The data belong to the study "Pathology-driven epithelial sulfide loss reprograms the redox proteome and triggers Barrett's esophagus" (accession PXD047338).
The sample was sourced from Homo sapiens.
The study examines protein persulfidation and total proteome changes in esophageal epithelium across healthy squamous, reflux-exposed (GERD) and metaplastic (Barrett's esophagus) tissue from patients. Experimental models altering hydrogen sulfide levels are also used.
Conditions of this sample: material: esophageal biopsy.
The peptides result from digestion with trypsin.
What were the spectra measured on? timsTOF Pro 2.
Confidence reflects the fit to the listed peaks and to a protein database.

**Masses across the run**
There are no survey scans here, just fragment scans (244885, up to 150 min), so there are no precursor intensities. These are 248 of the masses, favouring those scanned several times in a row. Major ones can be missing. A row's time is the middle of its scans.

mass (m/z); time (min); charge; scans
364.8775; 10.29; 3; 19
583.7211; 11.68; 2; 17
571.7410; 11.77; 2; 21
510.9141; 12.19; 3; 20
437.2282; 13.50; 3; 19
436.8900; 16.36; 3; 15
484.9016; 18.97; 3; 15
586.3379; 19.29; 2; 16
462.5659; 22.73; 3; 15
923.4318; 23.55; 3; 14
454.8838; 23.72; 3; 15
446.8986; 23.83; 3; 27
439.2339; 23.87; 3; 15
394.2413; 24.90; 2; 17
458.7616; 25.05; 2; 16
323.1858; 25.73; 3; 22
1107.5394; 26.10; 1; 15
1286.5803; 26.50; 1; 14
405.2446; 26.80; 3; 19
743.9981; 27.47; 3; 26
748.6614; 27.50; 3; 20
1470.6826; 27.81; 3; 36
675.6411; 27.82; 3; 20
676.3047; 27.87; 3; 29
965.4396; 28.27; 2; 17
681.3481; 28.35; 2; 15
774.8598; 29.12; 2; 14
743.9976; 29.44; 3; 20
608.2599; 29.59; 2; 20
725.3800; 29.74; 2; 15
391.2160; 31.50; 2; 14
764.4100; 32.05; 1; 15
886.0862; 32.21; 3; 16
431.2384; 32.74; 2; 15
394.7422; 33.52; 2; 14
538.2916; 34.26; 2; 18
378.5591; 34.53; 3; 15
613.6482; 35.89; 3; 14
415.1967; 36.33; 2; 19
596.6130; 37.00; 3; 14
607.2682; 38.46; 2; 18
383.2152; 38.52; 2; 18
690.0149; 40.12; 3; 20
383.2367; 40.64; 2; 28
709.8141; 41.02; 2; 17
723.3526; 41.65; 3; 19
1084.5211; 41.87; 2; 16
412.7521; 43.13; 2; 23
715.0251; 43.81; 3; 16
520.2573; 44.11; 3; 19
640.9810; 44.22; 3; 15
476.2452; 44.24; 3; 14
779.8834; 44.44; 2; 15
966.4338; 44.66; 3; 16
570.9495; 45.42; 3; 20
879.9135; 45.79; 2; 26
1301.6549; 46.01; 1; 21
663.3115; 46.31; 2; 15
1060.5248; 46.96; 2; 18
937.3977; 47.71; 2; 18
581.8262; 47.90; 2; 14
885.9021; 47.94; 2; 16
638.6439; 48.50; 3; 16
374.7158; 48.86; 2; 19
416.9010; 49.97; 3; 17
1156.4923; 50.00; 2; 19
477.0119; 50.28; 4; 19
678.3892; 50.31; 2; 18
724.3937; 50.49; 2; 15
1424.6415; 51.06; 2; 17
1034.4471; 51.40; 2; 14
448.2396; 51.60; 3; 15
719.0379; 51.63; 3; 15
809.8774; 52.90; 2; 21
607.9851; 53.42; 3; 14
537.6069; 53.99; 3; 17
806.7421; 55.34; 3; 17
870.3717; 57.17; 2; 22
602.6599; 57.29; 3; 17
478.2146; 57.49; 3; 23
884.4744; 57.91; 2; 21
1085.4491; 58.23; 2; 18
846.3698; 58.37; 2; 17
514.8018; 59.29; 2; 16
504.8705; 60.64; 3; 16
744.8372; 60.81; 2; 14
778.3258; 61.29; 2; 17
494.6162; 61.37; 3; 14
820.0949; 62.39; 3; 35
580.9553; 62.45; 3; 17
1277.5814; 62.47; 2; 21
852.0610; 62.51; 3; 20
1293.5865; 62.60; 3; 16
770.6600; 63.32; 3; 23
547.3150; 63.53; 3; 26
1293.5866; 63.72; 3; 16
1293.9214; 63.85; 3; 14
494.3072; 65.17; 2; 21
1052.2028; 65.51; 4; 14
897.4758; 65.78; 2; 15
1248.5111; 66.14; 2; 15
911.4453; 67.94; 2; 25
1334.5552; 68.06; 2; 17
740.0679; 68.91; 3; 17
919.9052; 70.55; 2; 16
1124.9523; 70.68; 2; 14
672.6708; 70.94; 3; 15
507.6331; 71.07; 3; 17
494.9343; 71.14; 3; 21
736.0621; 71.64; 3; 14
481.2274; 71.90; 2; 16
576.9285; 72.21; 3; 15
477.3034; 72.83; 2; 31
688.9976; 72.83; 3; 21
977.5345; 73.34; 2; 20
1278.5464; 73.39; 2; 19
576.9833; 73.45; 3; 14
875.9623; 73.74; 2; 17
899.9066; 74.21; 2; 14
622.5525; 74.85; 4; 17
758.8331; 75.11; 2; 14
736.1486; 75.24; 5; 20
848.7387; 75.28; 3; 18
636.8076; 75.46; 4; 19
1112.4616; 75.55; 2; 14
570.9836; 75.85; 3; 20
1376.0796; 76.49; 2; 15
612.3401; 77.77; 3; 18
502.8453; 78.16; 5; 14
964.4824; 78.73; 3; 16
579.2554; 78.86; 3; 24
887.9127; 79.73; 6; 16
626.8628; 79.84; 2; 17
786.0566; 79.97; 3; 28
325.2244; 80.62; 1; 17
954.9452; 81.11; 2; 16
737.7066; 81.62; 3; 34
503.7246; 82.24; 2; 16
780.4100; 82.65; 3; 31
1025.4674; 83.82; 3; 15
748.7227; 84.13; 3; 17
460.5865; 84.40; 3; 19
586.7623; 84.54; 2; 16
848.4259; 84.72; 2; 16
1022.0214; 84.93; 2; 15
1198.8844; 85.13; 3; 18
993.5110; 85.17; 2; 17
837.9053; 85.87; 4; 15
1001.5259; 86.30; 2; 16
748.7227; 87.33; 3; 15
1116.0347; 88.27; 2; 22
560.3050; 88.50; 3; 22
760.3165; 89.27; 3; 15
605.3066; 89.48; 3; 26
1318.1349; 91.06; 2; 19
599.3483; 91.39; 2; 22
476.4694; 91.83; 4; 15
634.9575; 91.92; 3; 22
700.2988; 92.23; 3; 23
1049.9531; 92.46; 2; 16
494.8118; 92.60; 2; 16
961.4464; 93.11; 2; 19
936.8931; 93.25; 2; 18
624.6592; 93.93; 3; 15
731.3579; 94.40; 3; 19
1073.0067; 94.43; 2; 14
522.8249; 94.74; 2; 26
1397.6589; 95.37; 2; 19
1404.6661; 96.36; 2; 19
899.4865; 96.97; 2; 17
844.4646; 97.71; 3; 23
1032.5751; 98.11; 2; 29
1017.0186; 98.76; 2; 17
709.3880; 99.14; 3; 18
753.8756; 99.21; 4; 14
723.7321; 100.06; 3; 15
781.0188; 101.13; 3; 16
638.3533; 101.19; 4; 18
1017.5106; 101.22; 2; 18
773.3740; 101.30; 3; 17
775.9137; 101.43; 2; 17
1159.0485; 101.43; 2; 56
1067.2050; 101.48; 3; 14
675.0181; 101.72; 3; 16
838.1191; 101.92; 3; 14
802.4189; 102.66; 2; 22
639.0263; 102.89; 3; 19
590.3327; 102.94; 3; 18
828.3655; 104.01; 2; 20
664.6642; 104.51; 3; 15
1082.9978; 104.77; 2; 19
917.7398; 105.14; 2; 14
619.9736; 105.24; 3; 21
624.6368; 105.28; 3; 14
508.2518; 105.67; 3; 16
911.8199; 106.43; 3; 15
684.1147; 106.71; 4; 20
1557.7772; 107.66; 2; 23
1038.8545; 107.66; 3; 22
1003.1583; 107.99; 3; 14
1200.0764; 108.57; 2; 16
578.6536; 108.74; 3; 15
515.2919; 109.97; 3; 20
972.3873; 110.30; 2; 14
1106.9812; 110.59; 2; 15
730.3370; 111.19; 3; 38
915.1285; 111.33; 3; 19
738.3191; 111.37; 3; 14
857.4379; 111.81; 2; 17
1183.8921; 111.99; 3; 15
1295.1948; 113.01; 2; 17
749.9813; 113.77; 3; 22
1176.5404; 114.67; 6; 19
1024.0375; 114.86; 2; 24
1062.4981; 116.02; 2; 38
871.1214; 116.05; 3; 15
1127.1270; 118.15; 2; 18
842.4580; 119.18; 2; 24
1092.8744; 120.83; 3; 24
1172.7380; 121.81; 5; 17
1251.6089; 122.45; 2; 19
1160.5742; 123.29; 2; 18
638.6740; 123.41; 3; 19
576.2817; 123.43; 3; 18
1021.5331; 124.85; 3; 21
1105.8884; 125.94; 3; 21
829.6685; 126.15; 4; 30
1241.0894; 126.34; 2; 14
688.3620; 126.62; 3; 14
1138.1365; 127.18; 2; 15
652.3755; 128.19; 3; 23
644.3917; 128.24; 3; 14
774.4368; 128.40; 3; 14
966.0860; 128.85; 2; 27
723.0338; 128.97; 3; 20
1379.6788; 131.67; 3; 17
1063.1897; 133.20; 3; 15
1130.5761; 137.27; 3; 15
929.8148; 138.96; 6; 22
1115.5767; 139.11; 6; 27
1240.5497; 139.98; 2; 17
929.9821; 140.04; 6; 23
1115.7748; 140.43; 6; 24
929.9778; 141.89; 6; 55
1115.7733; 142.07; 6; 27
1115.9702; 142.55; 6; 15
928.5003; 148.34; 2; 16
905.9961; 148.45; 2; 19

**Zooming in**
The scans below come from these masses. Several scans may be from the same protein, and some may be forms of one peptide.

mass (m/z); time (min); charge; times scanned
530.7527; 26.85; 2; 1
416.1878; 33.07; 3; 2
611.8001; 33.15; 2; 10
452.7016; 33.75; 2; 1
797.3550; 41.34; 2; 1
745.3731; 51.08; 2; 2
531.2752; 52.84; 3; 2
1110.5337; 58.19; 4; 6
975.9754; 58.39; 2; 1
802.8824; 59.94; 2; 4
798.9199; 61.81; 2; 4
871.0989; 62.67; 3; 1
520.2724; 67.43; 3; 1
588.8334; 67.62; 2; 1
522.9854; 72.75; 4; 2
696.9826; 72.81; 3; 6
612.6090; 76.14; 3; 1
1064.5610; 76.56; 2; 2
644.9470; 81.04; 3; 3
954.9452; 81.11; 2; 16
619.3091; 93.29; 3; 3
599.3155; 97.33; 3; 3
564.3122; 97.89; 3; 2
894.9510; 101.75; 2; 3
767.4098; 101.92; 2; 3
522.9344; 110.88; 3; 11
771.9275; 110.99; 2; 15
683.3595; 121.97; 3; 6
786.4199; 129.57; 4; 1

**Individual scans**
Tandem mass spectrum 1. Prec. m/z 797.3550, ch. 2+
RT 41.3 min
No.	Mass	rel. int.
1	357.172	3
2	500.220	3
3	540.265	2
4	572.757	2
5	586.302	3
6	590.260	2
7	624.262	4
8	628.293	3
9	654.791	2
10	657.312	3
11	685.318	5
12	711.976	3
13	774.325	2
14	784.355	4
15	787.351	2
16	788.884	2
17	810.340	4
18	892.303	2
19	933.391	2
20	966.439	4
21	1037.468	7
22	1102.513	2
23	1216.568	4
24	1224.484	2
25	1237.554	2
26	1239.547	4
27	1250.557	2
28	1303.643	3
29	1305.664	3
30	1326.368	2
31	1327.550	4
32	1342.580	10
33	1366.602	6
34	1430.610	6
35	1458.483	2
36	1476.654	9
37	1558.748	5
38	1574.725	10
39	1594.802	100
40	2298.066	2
Candidate: VQEAEAGVWGM[Oxidation]SEGK
Reliability: very strong, 99%
Fragment annotation: 357.172 (b3) | 624.262 (y6) | 628.293 (b6) | 685.318 (b7) | 810.340 (y7) | 966.439 (y9) | 1037.468 (y10) | 1102.513 (y11-CH4SO) | 1237.554 (y12) | 1366.602 (y13) | 1430.610 (b14-NH3) | 1476.654 (y14-H2O)

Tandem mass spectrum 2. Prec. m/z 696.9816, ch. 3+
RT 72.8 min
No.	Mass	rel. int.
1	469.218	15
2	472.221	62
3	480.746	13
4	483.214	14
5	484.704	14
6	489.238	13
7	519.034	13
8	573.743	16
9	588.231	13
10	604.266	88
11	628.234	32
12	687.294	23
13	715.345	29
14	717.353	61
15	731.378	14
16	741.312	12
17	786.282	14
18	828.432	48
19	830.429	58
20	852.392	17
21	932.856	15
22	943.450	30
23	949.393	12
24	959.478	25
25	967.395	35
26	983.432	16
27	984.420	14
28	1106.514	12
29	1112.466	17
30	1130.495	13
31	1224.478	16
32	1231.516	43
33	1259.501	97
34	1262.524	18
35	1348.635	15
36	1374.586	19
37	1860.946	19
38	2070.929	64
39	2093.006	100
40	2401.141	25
Candidate: RAEDGSVIDYELIDQDAR, carrying an aluminium ion in place of three protons (+23.958 Da) at an undetermined site
Reliability: weak, 40%
Fragment annotation: 472.221 (b4) | 483.214 (y8-H2O²⁺) | 489.238 (y4) | 573.743 (y9²⁺) | 628.234 (y5) | 715.345 (b7) | 731.378 (b13²⁺) | 741.312 (y6) | 828.432 (b8) | 943.450 (b9) | 949.393 (b17-NH3²⁺) | 983.432 (y8) | 1106.514 (b10) | 1348.635 (b12) | 1374.586 (y11)

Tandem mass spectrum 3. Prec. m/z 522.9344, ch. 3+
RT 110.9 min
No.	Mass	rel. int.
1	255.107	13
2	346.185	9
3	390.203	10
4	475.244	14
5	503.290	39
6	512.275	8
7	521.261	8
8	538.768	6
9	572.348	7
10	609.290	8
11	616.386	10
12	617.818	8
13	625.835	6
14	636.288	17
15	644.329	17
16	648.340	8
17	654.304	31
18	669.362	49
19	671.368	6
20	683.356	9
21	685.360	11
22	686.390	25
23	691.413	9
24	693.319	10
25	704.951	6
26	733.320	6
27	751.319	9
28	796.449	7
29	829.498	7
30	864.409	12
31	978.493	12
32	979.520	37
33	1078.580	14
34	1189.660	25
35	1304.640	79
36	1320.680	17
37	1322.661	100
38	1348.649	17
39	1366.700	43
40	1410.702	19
Candidate: GVDEVTIVNILTNR and an aluminium ion in place of three protons (+23.958 Da), position not fixed by the fragments
Reliability: very weak, 35%
Fragment annotation: 390.203 (y3) | 503.290 (y4) | 616.386 (y5) | 648.340 (y11²⁺) | 829.498 (y7) | 1410.702 (y12)

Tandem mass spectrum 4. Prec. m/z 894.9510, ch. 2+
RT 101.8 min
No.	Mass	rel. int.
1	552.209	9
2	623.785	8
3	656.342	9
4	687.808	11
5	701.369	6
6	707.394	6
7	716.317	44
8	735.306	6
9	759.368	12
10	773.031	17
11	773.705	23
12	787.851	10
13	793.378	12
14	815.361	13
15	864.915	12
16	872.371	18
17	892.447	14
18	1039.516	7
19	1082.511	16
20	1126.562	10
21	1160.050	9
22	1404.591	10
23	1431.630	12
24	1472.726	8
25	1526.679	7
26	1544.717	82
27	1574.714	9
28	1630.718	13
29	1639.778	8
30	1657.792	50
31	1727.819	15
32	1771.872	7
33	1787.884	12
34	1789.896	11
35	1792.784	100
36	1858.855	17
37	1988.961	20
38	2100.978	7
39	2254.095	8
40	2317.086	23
Candidate: RESPESEGPIYEGLIL
Reliability: strong, 90%
Fragment annotation: 687.808 (b12²⁺) | 707.394 (y6) | 716.317 (b13²⁺) | 872.371 (b8) | 1082.511 (b10) | 1431.630 (b13) | 1544.717 (b14) | 1639.778 (b15-H2O) | 1657.792 (b15)

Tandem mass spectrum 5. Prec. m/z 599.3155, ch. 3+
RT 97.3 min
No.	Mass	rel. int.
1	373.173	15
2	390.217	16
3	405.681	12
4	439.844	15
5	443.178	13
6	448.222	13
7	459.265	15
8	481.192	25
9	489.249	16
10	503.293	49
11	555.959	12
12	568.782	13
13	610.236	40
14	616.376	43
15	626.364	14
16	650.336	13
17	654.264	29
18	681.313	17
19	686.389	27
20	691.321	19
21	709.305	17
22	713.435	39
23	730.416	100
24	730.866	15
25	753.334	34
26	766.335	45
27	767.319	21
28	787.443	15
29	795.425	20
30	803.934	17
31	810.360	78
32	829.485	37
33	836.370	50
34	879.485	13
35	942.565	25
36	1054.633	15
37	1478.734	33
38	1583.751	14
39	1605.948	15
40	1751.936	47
Candidate: TKGVDEVTIVNILTNR plus an aluminium ion in place of three protons (+23.958 Da), site not determined
Reliability: strong, 90%
Fragment annotation: 503.293 (y4) | 616.376 (y5) | 654.264 (b6) | 730.416 (y6) | 753.334 (b7) | 829.485 (y7) | 836.370 (b8-H2O) | 942.565 (y8)

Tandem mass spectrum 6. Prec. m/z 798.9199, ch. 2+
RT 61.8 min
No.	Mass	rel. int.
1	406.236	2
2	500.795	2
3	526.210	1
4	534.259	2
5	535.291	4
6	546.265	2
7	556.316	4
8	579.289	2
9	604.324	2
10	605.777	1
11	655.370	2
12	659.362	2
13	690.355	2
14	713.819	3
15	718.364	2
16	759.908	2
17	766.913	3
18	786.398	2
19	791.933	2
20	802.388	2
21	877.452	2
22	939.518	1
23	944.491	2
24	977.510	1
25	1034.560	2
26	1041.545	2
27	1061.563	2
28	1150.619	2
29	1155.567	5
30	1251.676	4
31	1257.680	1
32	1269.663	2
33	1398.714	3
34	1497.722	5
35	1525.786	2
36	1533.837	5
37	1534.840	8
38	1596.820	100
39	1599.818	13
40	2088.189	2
Candidate: AKELNVM[Oxidation]FIETSAK
Reliability: strong, 90%
Fragment annotation: 406.236 (y4) | 556.316 (b5) | 655.370 (b6) | 690.355 (b12²⁺) | 1041.545 (y9) | 1155.567 (y10) | 1525.786 (y13)

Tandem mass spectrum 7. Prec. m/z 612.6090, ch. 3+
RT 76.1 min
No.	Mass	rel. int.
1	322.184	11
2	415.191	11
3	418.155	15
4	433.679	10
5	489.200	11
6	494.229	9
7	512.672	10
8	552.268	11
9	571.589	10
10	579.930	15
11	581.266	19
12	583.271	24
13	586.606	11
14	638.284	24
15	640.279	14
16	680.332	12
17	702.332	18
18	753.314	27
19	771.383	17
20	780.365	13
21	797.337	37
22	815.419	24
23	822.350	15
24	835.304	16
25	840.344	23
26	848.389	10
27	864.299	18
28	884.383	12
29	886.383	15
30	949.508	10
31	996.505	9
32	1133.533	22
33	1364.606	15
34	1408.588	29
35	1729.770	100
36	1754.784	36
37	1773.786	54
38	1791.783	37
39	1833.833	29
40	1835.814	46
Candidate: unassigned

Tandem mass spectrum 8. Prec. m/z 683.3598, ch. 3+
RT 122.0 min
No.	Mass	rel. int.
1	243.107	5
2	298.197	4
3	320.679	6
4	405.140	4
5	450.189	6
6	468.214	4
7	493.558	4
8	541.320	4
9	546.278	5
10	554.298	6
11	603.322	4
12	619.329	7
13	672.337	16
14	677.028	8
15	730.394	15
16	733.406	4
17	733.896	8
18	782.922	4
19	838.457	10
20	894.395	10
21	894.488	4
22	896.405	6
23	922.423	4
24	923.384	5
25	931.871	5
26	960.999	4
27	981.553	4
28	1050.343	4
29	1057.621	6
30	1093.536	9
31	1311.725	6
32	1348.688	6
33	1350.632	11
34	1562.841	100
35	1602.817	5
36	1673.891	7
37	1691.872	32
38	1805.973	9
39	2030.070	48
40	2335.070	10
Candidate: QNLEPLFEQYINNLRR selected as M+1
Reliability: moderate, 80%
Fragment annotation: 243.107 (b2) | 468.214 (b4-NH3) | 541.320 (y4-NH3) | 603.322 (y9²⁺) | 677.028 (precursor-H2O³⁺) | 733.406 (y11²⁺) | 894.488 (y14-NH3²⁺) | 1562.841 (y12) | 1673.891 (y13-H2O) | 1691.872 (y13)

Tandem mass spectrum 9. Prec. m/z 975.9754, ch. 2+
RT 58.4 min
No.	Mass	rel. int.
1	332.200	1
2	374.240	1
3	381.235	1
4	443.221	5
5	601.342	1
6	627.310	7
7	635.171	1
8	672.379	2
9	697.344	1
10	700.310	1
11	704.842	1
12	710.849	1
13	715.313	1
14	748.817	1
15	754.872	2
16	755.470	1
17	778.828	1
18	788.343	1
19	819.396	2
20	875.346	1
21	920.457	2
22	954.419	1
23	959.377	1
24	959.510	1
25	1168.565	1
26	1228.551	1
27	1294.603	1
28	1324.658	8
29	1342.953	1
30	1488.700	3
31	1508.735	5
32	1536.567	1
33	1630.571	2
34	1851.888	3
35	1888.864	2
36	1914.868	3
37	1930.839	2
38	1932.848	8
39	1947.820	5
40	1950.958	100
Candidate: VGSAQPSPPDDLDAGGLAQR
Reliability: strong, 90%
Fragment annotation: 443.221 (b5) | 601.342 (y6) | 627.310 (b7) | 672.379 (y7) | 697.344 (y14-H2O²⁺) | 754.872 (y15²⁺) | 1324.658 (y13) | 1508.735 (y15) | 1851.888 (y19) | 1950.958 (precursor)

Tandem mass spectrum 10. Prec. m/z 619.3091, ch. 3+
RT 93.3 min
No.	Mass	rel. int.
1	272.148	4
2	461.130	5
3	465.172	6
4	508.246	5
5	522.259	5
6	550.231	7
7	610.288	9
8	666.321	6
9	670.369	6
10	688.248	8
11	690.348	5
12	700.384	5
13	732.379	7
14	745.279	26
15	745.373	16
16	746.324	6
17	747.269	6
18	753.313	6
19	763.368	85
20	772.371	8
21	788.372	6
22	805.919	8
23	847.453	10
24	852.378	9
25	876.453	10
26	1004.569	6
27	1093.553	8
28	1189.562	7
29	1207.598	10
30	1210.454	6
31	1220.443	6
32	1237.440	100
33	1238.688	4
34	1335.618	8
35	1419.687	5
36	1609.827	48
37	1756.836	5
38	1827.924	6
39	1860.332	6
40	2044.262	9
Candidate: VM[Oxidation]FTEDLKLPASFDAR
Reliability: strong, 90%
Fragment annotation: 508.246 (y4) | 666.321 (y6) | 745.373 (y7-H2O) | 763.368 (y7) | 852.378 (b7) | 876.453 (y8) | 1004.569 (y9) | 1093.553 (b9) | 1609.827 (y14) | 1756.836 (y15)

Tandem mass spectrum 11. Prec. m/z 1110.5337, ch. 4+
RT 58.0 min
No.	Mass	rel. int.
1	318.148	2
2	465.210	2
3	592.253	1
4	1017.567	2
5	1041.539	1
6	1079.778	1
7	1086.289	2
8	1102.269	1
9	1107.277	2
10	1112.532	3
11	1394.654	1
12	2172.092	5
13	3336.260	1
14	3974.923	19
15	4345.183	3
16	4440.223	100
Candidate: no reliable match

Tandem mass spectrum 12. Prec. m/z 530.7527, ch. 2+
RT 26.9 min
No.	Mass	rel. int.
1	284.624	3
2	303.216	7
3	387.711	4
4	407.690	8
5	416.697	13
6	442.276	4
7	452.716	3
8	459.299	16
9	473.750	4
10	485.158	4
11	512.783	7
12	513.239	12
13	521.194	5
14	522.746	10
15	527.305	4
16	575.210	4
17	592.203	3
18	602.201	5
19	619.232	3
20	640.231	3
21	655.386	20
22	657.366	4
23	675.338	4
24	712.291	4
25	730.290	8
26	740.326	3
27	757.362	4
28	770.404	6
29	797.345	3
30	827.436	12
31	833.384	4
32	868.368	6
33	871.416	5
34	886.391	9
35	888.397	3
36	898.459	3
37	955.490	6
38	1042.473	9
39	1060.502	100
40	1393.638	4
Candidate: DLYDAGVKR, carrying an aluminium ion in place of three protons (+23.958 Da) at an undetermined site
Reliability: strong, 90%
Fragment annotation: 303.216 (y2) | 407.690 (y7-H2O²⁺) | 416.697 (y7²⁺) | 442.276 (y4-NH3) | 459.299 (y4) | 602.201 (b5) | 868.368 (b8-H2O) | 886.391 (b8) | 1060.502 (precursor)

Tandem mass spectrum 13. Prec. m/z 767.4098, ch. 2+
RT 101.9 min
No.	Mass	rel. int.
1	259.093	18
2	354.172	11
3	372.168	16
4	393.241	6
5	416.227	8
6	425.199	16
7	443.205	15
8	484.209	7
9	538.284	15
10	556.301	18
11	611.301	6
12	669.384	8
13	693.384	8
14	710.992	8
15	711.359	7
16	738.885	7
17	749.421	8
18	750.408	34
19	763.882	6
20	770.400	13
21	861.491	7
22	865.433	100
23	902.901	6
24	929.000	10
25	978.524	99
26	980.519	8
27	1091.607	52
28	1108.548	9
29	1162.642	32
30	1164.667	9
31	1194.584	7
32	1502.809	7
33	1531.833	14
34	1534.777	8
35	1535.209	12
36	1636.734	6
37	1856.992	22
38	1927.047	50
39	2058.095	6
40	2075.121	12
Candidate: EELALLDGSNVVFK
Reliability: very strong, 99%
Fragment annotation: 259.093 (b2) | 354.172 (b3-H2O) | 425.199 (b4-H2O) | 443.205 (b4) | 538.284 (b5-H2O) | 556.301 (b5) | 669.384 (b6) | 693.384 (y6) | 750.408 (y7) | 865.433 (y8) | 978.524 (y9) | 1091.607 (y10) | 1162.642 (y11)

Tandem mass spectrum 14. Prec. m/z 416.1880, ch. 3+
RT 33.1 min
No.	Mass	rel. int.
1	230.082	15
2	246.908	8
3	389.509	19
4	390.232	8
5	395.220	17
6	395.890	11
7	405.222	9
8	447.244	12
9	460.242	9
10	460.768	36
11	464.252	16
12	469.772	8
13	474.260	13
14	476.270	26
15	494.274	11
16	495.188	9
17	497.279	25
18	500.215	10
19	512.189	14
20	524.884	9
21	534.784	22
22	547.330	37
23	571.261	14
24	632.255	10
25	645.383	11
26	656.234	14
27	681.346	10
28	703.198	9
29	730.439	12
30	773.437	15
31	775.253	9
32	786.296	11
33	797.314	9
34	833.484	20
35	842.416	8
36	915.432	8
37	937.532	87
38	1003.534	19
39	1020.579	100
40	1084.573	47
Candidate: TPAQYDASELK plus an aluminium ion in place of three protons (+23.958 Da), site not determined
Reliability: weak, 40%
Fragment annotation: 571.261 (y5)

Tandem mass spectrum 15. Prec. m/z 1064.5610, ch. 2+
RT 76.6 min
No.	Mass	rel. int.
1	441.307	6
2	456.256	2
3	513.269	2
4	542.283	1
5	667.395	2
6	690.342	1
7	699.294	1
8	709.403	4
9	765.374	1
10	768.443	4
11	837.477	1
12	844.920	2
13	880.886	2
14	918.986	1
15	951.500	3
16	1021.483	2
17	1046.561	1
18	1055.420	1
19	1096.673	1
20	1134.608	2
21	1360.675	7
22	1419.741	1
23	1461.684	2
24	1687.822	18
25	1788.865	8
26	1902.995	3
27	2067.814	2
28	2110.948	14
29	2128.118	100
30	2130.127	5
Candidate: LIITPETPEPEAQPVGPPSR
Reliability: strong, 90%
Fragment annotation: 441.307 (b4) | 456.256 (y4) | 513.269 (y5) | 667.395 (b6) | 709.403 (y7) | 768.443 (b7) | 951.500 (y18²⁺) | 1134.608 (y11) | 1360.675 (y13) | 1419.741 (b13) | 1687.822 (y16) | 1788.865 (y17) | 2128.118 (precursor)

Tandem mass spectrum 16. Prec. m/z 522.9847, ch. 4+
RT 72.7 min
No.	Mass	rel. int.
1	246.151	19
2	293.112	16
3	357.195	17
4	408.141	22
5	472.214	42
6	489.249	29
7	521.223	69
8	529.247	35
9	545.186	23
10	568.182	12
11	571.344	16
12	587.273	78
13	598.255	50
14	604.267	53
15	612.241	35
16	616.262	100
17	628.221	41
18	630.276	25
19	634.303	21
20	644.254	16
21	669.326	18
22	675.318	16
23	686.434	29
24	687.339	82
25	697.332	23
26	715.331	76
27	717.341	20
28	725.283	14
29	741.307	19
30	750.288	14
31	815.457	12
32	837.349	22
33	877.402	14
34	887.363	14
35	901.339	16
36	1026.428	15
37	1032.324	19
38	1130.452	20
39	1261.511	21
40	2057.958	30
Candidate: RAEDGSVIDYELIDQDAR plus an aluminium ion in place of three protons (+23.958 Da), site not determined
Reliability: strong, 90%
Fragment annotation: 357.195 (b3) | 408.141 (int. DYE) | 472.214 (b4) | 489.249 (y4) | 521.223 (int. IDYE) | 529.247 (b5) | 598.255 (b6-H2O) | 616.262 (b6) | 628.221 (y5) | 687.339 (a7) | 697.332 (b7-H2O) | 715.331 (b7) | 741.307 (y6) | 1261.511 (y10)

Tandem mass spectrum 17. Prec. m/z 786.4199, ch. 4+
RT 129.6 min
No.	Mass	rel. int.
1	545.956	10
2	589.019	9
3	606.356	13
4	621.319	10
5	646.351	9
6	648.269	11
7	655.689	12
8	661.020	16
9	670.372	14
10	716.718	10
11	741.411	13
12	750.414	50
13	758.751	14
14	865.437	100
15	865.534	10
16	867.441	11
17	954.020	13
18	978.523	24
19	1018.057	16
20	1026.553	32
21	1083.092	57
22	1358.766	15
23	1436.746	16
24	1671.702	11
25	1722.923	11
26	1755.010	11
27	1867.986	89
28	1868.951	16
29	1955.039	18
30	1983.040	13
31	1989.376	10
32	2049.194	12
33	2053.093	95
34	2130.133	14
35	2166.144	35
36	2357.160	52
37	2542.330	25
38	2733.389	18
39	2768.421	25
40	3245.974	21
Relative to scan 13, this peptide measures about 1608.85 Da heavier. Recurring here: that scan's y7, y8 and y9.
Candidate: QKLEAQLTENNIVKEELALLDGSNVVFK
Reliability: strong, 90%
Fragment annotation: 606.356 (y5) | 661.020 (b17³⁺) | 741.411 (b13²⁺) | 750.414 (y7) | 865.437 (y8) | 978.523 (y9) | 1026.553 (b18²⁺) | 1083.092 (b19²⁺) | 1867.986 (b16) | 2733.389 (b25-NH3)

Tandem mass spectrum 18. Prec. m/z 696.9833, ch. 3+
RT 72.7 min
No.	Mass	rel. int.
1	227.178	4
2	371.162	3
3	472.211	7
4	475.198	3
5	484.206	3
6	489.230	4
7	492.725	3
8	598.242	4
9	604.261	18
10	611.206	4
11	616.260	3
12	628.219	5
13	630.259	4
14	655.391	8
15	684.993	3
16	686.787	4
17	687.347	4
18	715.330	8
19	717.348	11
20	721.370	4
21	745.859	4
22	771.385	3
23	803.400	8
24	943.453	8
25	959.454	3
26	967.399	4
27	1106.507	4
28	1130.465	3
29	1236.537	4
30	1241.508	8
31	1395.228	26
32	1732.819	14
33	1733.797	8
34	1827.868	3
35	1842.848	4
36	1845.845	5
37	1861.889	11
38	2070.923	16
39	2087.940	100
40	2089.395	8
Candidate: RAEDGSVIDYELIDQDAR and an aluminium ion in place of three protons (+23.958 Da), position not fixed by the fragments
Reliability: weak, 40%
Fragment annotation: 472.211 (b4) | 475.198 (b9-H2O²⁺) | 484.206 (b9²⁺) | 489.230 (y4) | 598.242 (b6-H2O) | 604.261 (y5) | 616.260 (b6) | 630.259 (b11²⁺) | 686.787 (b12²⁺) | 715.330 (b7) | 717.348 (y6) | 959.454 (y8) | 967.399 (b9) | 1130.465 (b10) | 1241.508 (b11-H2O)

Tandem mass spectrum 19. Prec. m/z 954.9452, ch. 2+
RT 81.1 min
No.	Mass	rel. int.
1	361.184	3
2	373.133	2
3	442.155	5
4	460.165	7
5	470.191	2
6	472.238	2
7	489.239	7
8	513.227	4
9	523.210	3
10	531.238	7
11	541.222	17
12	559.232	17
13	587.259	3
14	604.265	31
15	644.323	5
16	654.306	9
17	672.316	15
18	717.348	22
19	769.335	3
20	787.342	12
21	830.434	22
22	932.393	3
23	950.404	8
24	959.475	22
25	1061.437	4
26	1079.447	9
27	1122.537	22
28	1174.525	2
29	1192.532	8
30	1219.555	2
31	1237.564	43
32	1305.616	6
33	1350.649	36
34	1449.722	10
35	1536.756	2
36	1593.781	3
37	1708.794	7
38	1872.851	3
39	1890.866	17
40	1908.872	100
Candidate: AEDGSVIDYELIDQDAR
Reliability: very strong, 99%
Fragment annotation: 361.184 (y3) | 373.133 (b4) | 442.155 (b5-H2O) | 460.165 (b5) | 489.239 (y4) | 531.238 (a6) | 541.222 (b6-H2O) | 559.232 (b6) | 604.265 (y5) | 644.323 (a7) | 654.306 (b7-H2O) | 672.316 (b7) | 717.348 (y6) | 769.335 (b8-H2O) | 787.342 (b8) | 830.434 (y7) | 932.393 (b9-H2O) | 950.404 (b9) | 959.475 (y8) | 1061.437 (b10-H2O) | 1079.447 (b10) | 1122.537 (y9) | 1174.525 (b11-H2O) | 1192.532 (b11) | 1219.555 (y10-H2O) | 1237.564 (y10) | 1305.616 (b12) | 1350.649 (y11) | 1449.722 (y12) | 1536.756 (y13) | 1593.781 (y14) | 1708.794 (y15) | 1908.872 (precursor)

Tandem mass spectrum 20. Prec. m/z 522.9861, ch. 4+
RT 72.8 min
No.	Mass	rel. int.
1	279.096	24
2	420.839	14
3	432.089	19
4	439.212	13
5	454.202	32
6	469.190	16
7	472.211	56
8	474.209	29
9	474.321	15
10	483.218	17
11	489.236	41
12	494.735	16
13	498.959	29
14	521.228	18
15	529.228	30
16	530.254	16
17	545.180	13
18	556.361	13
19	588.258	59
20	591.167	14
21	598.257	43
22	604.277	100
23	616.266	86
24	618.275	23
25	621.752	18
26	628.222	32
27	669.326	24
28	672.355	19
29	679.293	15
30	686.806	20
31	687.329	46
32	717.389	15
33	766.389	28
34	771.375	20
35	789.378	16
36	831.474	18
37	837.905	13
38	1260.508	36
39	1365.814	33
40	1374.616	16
Candidate: RAEDGSVIDYELIDQDAR with an aluminium ion in place of three protons (+23.958 Da) (unlocalised)
Reliability: weak, 40%
Fragment annotation: 454.202 (b4-H2O) | 472.211 (b4) | 489.236 (y4) | 529.228 (b5) | 545.180 (int. ID[Cation:Al]YE) | 598.257 (b6-H2O) | 604.277 (y5) | 616.266 (b6) | 621.752 (b11-NH3²⁺) | 679.293 (y11-NH3²⁺) | 686.806 (b12²⁺) | 1374.616 (y11)

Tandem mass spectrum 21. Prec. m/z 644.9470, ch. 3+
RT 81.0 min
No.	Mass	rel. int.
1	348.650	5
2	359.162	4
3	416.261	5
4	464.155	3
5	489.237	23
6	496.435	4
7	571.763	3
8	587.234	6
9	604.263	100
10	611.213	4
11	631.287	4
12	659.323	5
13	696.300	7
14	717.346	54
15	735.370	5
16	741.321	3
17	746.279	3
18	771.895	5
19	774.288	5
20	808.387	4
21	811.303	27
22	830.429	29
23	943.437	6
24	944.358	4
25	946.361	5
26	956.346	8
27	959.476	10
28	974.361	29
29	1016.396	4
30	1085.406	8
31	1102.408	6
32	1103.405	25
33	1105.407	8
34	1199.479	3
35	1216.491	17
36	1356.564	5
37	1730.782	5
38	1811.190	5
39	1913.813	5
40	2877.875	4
Candidate: AEDGSVIDYELIDQDAR and an aluminium ion in place of three protons (+23.958 Da), position not fixed by the fragments
Reliability: weak, 40%
Fragment annotation: 489.237 (y4) | 587.234 (y5-NH3) | 604.263 (y5) | 717.346 (y6) | 811.303 (b8) | 830.429 (y7) | 946.361 (a9) | 956.346 (b9-H2O) | 959.476 (y8) | 974.361 (b9) | 1085.406 (b10-H2O) | 1103.405 (b10) | 1216.491 (b11)

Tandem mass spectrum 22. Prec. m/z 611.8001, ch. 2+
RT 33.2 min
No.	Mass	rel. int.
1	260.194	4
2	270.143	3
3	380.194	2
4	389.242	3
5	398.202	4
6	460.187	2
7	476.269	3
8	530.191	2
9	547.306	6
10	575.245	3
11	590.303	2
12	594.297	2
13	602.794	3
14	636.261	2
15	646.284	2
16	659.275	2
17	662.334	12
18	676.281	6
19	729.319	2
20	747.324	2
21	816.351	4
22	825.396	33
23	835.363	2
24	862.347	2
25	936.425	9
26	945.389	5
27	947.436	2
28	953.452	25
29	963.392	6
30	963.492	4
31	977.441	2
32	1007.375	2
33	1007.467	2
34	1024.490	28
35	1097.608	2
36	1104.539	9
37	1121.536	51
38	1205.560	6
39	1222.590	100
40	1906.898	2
Candidate: TPAQYDASELK
Reliability: very strong, 99%
Fragment annotation: 260.194 (y2) | 270.143 (b3) | 380.194 (b4-H2O) | 389.242 (y3) | 398.202 (b4) | 476.269 (y4) | 547.306 (y5) | 575.245 (int. PAQYD) | 602.794 (precursor-H2O²⁺) | 646.284 (int. PAQYDA) | 662.334 (y6) | 676.281 (b6) | 729.319 (b7-H2O) | 747.324 (b7) | 816.351 (b8-H2O) | 825.396 (y7) | 936.425 (y8-NH3) | 945.389 (b9-H2O) | 953.452 (y8) | 963.392 (b9) | 1007.467 (y9-NH3) | 1024.490 (y9) | 1121.536 (y10) | 1222.590 (precursor)

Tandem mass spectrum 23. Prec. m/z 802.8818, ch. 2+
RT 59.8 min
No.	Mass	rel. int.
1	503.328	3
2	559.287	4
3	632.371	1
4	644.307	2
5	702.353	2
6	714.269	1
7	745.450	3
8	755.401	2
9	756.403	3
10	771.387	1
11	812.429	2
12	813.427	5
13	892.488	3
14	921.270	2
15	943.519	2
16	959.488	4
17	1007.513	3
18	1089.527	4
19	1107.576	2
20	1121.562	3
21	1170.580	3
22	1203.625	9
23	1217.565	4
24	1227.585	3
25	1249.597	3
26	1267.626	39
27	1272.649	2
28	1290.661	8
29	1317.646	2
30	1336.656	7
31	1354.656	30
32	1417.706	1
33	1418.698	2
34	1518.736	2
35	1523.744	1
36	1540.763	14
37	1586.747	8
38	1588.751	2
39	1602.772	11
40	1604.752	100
Candidate: SYSPYDM[Oxidation]LESIRK
Reliability: very strong, 99%
Fragment annotation: 503.328 (y4) | 632.371 (y5) | 745.450 (y6) | 892.488 (y7) | 943.519 (y8-CH4SO) | 1007.513 (y8) | 1170.580 (y9) | 1203.625 (y10-CH4SO) | 1267.626 (y10) | 1290.661 (y11-CH4SO) | 1336.656 (y11-H2O) | 1354.656 (y11) | 1604.752 (precursor)

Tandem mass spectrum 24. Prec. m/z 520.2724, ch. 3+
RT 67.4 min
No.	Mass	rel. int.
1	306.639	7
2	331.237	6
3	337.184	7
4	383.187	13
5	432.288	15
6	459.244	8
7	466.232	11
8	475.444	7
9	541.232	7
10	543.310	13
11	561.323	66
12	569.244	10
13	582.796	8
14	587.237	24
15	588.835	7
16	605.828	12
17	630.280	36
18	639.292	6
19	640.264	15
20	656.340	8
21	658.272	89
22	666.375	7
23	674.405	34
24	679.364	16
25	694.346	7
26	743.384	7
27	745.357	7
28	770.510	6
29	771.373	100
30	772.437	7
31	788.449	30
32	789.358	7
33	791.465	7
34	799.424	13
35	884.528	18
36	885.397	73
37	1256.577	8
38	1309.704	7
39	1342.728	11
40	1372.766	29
Candidate: DAERDALNIETAIK
Reliability: very strong, 99%
Fragment annotation: 331.237 (y3) | 432.288 (y4) | 543.310 (y5-H2O) | 561.323 (y5) | 587.237 (b5) | 630.280 (a6) | 640.264 (b6-H2O) | 658.272 (b6) | 674.405 (y6) | 771.373 (b7) | 788.449 (y7) | 885.397 (b8) | 1372.766 (y12)

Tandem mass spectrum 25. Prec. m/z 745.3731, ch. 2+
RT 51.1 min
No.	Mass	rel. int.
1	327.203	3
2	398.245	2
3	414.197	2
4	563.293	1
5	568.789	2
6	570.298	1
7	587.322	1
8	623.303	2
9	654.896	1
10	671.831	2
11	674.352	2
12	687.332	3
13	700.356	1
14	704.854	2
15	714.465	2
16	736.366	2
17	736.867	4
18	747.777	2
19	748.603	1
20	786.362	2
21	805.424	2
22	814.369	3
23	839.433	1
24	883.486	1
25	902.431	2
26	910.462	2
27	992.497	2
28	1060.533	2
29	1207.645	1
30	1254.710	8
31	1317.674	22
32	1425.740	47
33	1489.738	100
Candidate: GDAAVRDELM[Oxidation]AAVR
Reliability: strong, 90%
Fragment annotation: 414.197 (b5) | 563.293 (y5) | 570.298 (b6) | 736.366 (precursor-H2O²⁺) | 736.867 (precursor-NH3²⁺) | 805.424 (y7) | 814.369 (b8) | 902.431 (y8-H2O) | 1317.674 (y12) | 1489.738 (precursor)

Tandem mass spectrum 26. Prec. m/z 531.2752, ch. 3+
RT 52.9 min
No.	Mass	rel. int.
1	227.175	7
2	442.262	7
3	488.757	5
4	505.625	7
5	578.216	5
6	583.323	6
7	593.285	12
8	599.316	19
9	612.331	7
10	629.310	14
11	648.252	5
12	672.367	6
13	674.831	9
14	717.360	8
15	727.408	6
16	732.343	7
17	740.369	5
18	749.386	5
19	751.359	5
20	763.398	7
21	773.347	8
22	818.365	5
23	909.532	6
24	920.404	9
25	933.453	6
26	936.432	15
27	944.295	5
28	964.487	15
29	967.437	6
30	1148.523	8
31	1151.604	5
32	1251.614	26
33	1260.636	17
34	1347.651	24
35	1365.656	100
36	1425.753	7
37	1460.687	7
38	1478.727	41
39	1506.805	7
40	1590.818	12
Candidate: LLNTWTNRYPDAK
Reliability: very strong, 99%
Fragment annotation: 227.175 (b2) | 442.262 (b4) | 593.285 (y5) | 674.831 (y11-NH3²⁺) | 749.386 (y6) | 964.487 (y8) | 1251.614 (y10) | 1347.651 (y11-H2O) | 1365.656 (y11) | 1478.727 (y12)

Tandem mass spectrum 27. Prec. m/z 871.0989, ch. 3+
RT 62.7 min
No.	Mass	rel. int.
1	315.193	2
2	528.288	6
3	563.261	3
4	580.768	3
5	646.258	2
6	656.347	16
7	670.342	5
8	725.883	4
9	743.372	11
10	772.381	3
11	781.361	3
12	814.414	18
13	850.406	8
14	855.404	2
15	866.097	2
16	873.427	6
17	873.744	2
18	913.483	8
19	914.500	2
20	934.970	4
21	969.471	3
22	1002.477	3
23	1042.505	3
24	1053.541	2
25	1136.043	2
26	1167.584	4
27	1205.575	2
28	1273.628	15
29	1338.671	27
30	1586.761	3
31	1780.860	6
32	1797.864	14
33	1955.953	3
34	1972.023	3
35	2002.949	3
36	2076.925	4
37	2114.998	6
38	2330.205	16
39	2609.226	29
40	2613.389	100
Candidate: GKEAEGSLTEASLPEAQVASGAGAGAPR
Reliability: strong, 90%
Fragment annotation: 528.288 (y6) | 580.768 (b12²⁺) | 656.347 (y8) | 743.372 (y9) | 772.381 (b8) | 814.414 (y10) | 873.427 (b9) | 913.483 (y11) | 934.970 (b19²⁺) | 969.471 (b20-H2O²⁺) | 1002.477 (b10) | 1042.505 (b22²⁺) | 1273.628 (b13) | 1338.671 (y15) | 1780.860 (b18-NH3) | 1797.864 (b18) | 1955.953 (b20)

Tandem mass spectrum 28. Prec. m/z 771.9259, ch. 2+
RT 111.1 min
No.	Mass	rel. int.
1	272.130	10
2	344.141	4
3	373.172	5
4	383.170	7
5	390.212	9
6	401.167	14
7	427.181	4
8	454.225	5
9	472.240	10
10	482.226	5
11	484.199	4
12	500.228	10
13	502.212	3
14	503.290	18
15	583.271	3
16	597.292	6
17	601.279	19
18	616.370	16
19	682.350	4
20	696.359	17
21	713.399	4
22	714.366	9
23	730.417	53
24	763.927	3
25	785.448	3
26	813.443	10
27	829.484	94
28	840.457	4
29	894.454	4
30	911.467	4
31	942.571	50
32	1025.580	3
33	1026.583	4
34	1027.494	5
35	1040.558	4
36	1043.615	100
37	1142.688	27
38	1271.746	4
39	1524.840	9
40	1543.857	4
Against scan 5, this peptide measures about 253.09 Da lighter. Recurring here: scan 5's y4, y5, y6, y7 and y8. Moved by the same mass: scan 5's b6 to 401.167 (b4 here).
Candidate: GVDEVTIVNILTNR
Reliability: very strong, 99%
Fragment annotation: 272.130 (y2-NH3) | 344.141 (int. VDE) | 373.172 (a4) | 390.212 (y3) | 401.167 (b4) | 472.240 (a5) | 482.226 (b5-H2O) | 500.228 (b5) | 503.290 (y4) | 583.271 (b6-H2O) | 601.279 (b6) | 616.370 (y5) | 696.359 (b7-H2O) | 713.399 (y6-NH3) | 714.366 (b7) | 730.417 (y6) | 813.443 (b8) | 829.484 (y7) | 942.571 (y8) | 1026.583 (y9-NH3) | 1040.558 (b10) | 1043.615 (y9) | 1142.688 (y10) | 1271.746 (y11)

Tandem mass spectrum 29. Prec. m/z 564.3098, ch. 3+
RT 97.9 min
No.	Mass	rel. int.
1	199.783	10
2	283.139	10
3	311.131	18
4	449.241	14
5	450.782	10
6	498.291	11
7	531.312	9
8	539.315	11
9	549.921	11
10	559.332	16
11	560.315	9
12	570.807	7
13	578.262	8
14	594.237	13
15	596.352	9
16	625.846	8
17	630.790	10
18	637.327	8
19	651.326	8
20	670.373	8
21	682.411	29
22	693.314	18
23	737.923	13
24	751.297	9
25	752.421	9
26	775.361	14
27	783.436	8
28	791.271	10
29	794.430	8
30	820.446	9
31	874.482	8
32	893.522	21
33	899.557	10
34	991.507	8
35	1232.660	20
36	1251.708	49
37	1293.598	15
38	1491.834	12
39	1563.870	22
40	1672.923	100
Candidate: QAQIEVVPSASALIIK plus an aluminium ion in place of three protons (+23.958 Da), site not determined
Reliability: weak, 40%
Fragment annotation: 311.131 (b3-NH3) | 594.237 (b5) | 625.846 (y12²⁺) | 693.314 (b6) | 775.361 (b7-NH3) | 899.557 (y9) | 1491.834 (y14)

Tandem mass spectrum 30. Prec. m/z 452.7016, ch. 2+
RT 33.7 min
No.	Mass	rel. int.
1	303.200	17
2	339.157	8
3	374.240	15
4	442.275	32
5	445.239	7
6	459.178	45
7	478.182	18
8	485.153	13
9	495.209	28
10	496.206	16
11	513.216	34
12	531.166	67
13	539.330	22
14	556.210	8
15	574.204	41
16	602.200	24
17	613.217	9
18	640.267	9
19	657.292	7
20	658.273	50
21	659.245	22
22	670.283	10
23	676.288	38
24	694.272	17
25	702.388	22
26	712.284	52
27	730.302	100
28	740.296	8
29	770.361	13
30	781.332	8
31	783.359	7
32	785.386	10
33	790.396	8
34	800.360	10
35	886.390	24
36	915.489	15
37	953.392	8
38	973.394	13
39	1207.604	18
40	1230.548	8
Candidate: DLYDAGVK and an aluminium ion in place of three protons (+23.958 Da), position not fixed by the fragments
Reliability: strong, 90%
Fragment annotation: 303.200 (y3) | 374.240 (y4) | 495.209 (y5-H2O) | 496.206 (y5-NH3) | 513.216 (y5) | 531.166 (b4) | 574.204 (a5) | 602.200 (b5) | 658.273 (y6-H2O) | 676.288 (y6) | 740.296 (b7-H2O)

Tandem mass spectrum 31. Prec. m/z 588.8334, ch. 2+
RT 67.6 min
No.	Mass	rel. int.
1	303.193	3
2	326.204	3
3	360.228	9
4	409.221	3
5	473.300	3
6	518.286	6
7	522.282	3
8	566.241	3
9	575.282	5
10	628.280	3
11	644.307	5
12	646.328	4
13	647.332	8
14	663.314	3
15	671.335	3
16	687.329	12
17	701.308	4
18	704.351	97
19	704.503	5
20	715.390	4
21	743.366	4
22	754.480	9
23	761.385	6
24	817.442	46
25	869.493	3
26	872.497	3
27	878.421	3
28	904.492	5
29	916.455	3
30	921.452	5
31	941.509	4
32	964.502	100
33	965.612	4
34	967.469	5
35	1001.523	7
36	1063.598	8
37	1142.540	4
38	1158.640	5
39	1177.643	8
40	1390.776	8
Candidate: LVFLGEQSVGK
Reliability: very strong, 99%
Fragment annotation: 360.228 (b3) | 409.221 (y8²⁺) | 473.300 (b4) | 518.286 (y5) | 647.332 (y6) | 687.329 (y7-NH3) | 704.351 (y7) | 817.442 (y8) | 964.502 (y9) | 1063.598 (y10)

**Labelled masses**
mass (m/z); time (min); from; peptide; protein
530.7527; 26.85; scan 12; DLYDAGVKR + an aluminium ion in place of three protons (+23.958 Da) (site open); ANXA2 (or a close relative)
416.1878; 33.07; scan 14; TPAQYDASELK with an aluminium ion in place of three protons (+23.958 Da); the site is not settled (only a guess); ANXA2 (or a close relative), if the peptide is right
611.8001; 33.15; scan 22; TPAQYDASELK; ANXA2 (or a close relative)
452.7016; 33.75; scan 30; DLYDAGVK and an aluminium ion in place of three protons (+23.958 Da), position not fixed by the fragments; ANXA2 (or a close relative)
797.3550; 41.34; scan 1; VQEAEAGVWGM[Oxidation]SEGK; EHBP1L1
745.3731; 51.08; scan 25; GDAAVRDELM[Oxidation]AAVR; PSMD6
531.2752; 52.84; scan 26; LLNTWTNRYPDAK; PRKDC
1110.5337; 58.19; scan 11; not assigned; -
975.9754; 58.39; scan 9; VGSAQPSPPDDLDAGGLAQR; EHBP1L1
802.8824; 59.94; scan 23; SYSPYDM[Oxidation]LESIRK; ANXA2 (or a close relative)
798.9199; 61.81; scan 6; AKELNVM[Oxidation]FIETSAK; RAB6A
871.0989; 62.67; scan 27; GKEAEGSLTEASLPEAQVASGAGAGAPR; EHBP1L1
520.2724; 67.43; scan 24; DAERDALNIETAIK; ANXA2 (or a close relative)
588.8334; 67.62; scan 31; LVFLGEQSVGK; RAB6A (or a close relative)
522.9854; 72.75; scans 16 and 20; RAEDGSVIDYELIDQDAR with an aluminium ion in place of three protons (+23.958 Da) (unlocalised); ANXA2
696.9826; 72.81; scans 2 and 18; RAEDGSVIDYELIDQDAR plus an aluminium ion in place of three protons (+23.958 Da), site not determined (only a guess); ANXA2, if the peptide is right
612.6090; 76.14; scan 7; not assigned; -
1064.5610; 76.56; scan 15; LIITPETPEPEAQPVGPPSR; ITPKC
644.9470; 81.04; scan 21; AEDGSVIDYELIDQDAR, carrying an aluminium ion in place of three protons (+23.958 Da) at an undetermined site (only a guess); ANXA2, if the peptide is right
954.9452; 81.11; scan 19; AEDGSVIDYELIDQDAR; ANXA2
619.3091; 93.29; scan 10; VM[Oxidation]FTEDLKLPASFDAR; CTSB
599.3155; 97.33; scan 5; TKGVDEVTIVNILTNR with an aluminium ion in place of three protons (+23.958 Da) (unlocalised); ANXA2
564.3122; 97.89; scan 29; QAQIEVVPSASALIIK with an aluminium ion in place of three protons (+23.958 Da) (unlocalised) (only a guess); RPL12, if the peptide is right
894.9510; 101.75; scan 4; RESPESEGPIYEGLIL; VPS35
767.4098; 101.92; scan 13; EELALLDGSNVVFK; PFDN6
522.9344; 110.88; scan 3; GVDEVTIVNILTNR with an aluminium ion in place of three protons (+23.958 Da); the site is not settled (only a guess); ANXA2, if the peptide is right
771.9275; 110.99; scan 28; GVDEVTIVNILTNR; ANXA2
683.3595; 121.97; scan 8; QNLEPLFEQYINNLRR selected as M+1 (uncertain); KRT6A (or a close relative), a contaminant, if the peptide is right
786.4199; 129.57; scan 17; QKLEAQLTENNIVKEELALLDGSNVVFK; PFDN6

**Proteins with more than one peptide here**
- Scans 1, 9 and 27: 3 peptides of EH domain-binding protein 1-like protein 1 (EHBP1L1, Q8N3D4). These scans cover residues 934-948, 987-1014 and 1162-1181 of its 1523 residues.
- Scans 5, 12, 16, 19, 22, 23, 24, 28 and 30: 9 peptides of Annexin A2 (ANXA2, P07355). These scans cover residues 34-63, 105-115, 179-205 and 234-246 of its 339 residues. 5 of the peptides could also come from a close relative. Scans 2, 3, 14, 18, 20 and 21 may belong here too.
- Scans 6 and 31: 2 peptides of Ras-related protein Rab-6A (RAB6A, P20340). These scans cover residues 16-26 and 145-158 of its 208 residues. 1 of the peptides could also come from a close relative.
- Scans 13 and 17: 2 peptides of Prefoldin subunit 6 (PFDN6, O15212). These scans cover residues 31-58 of its 129 residues.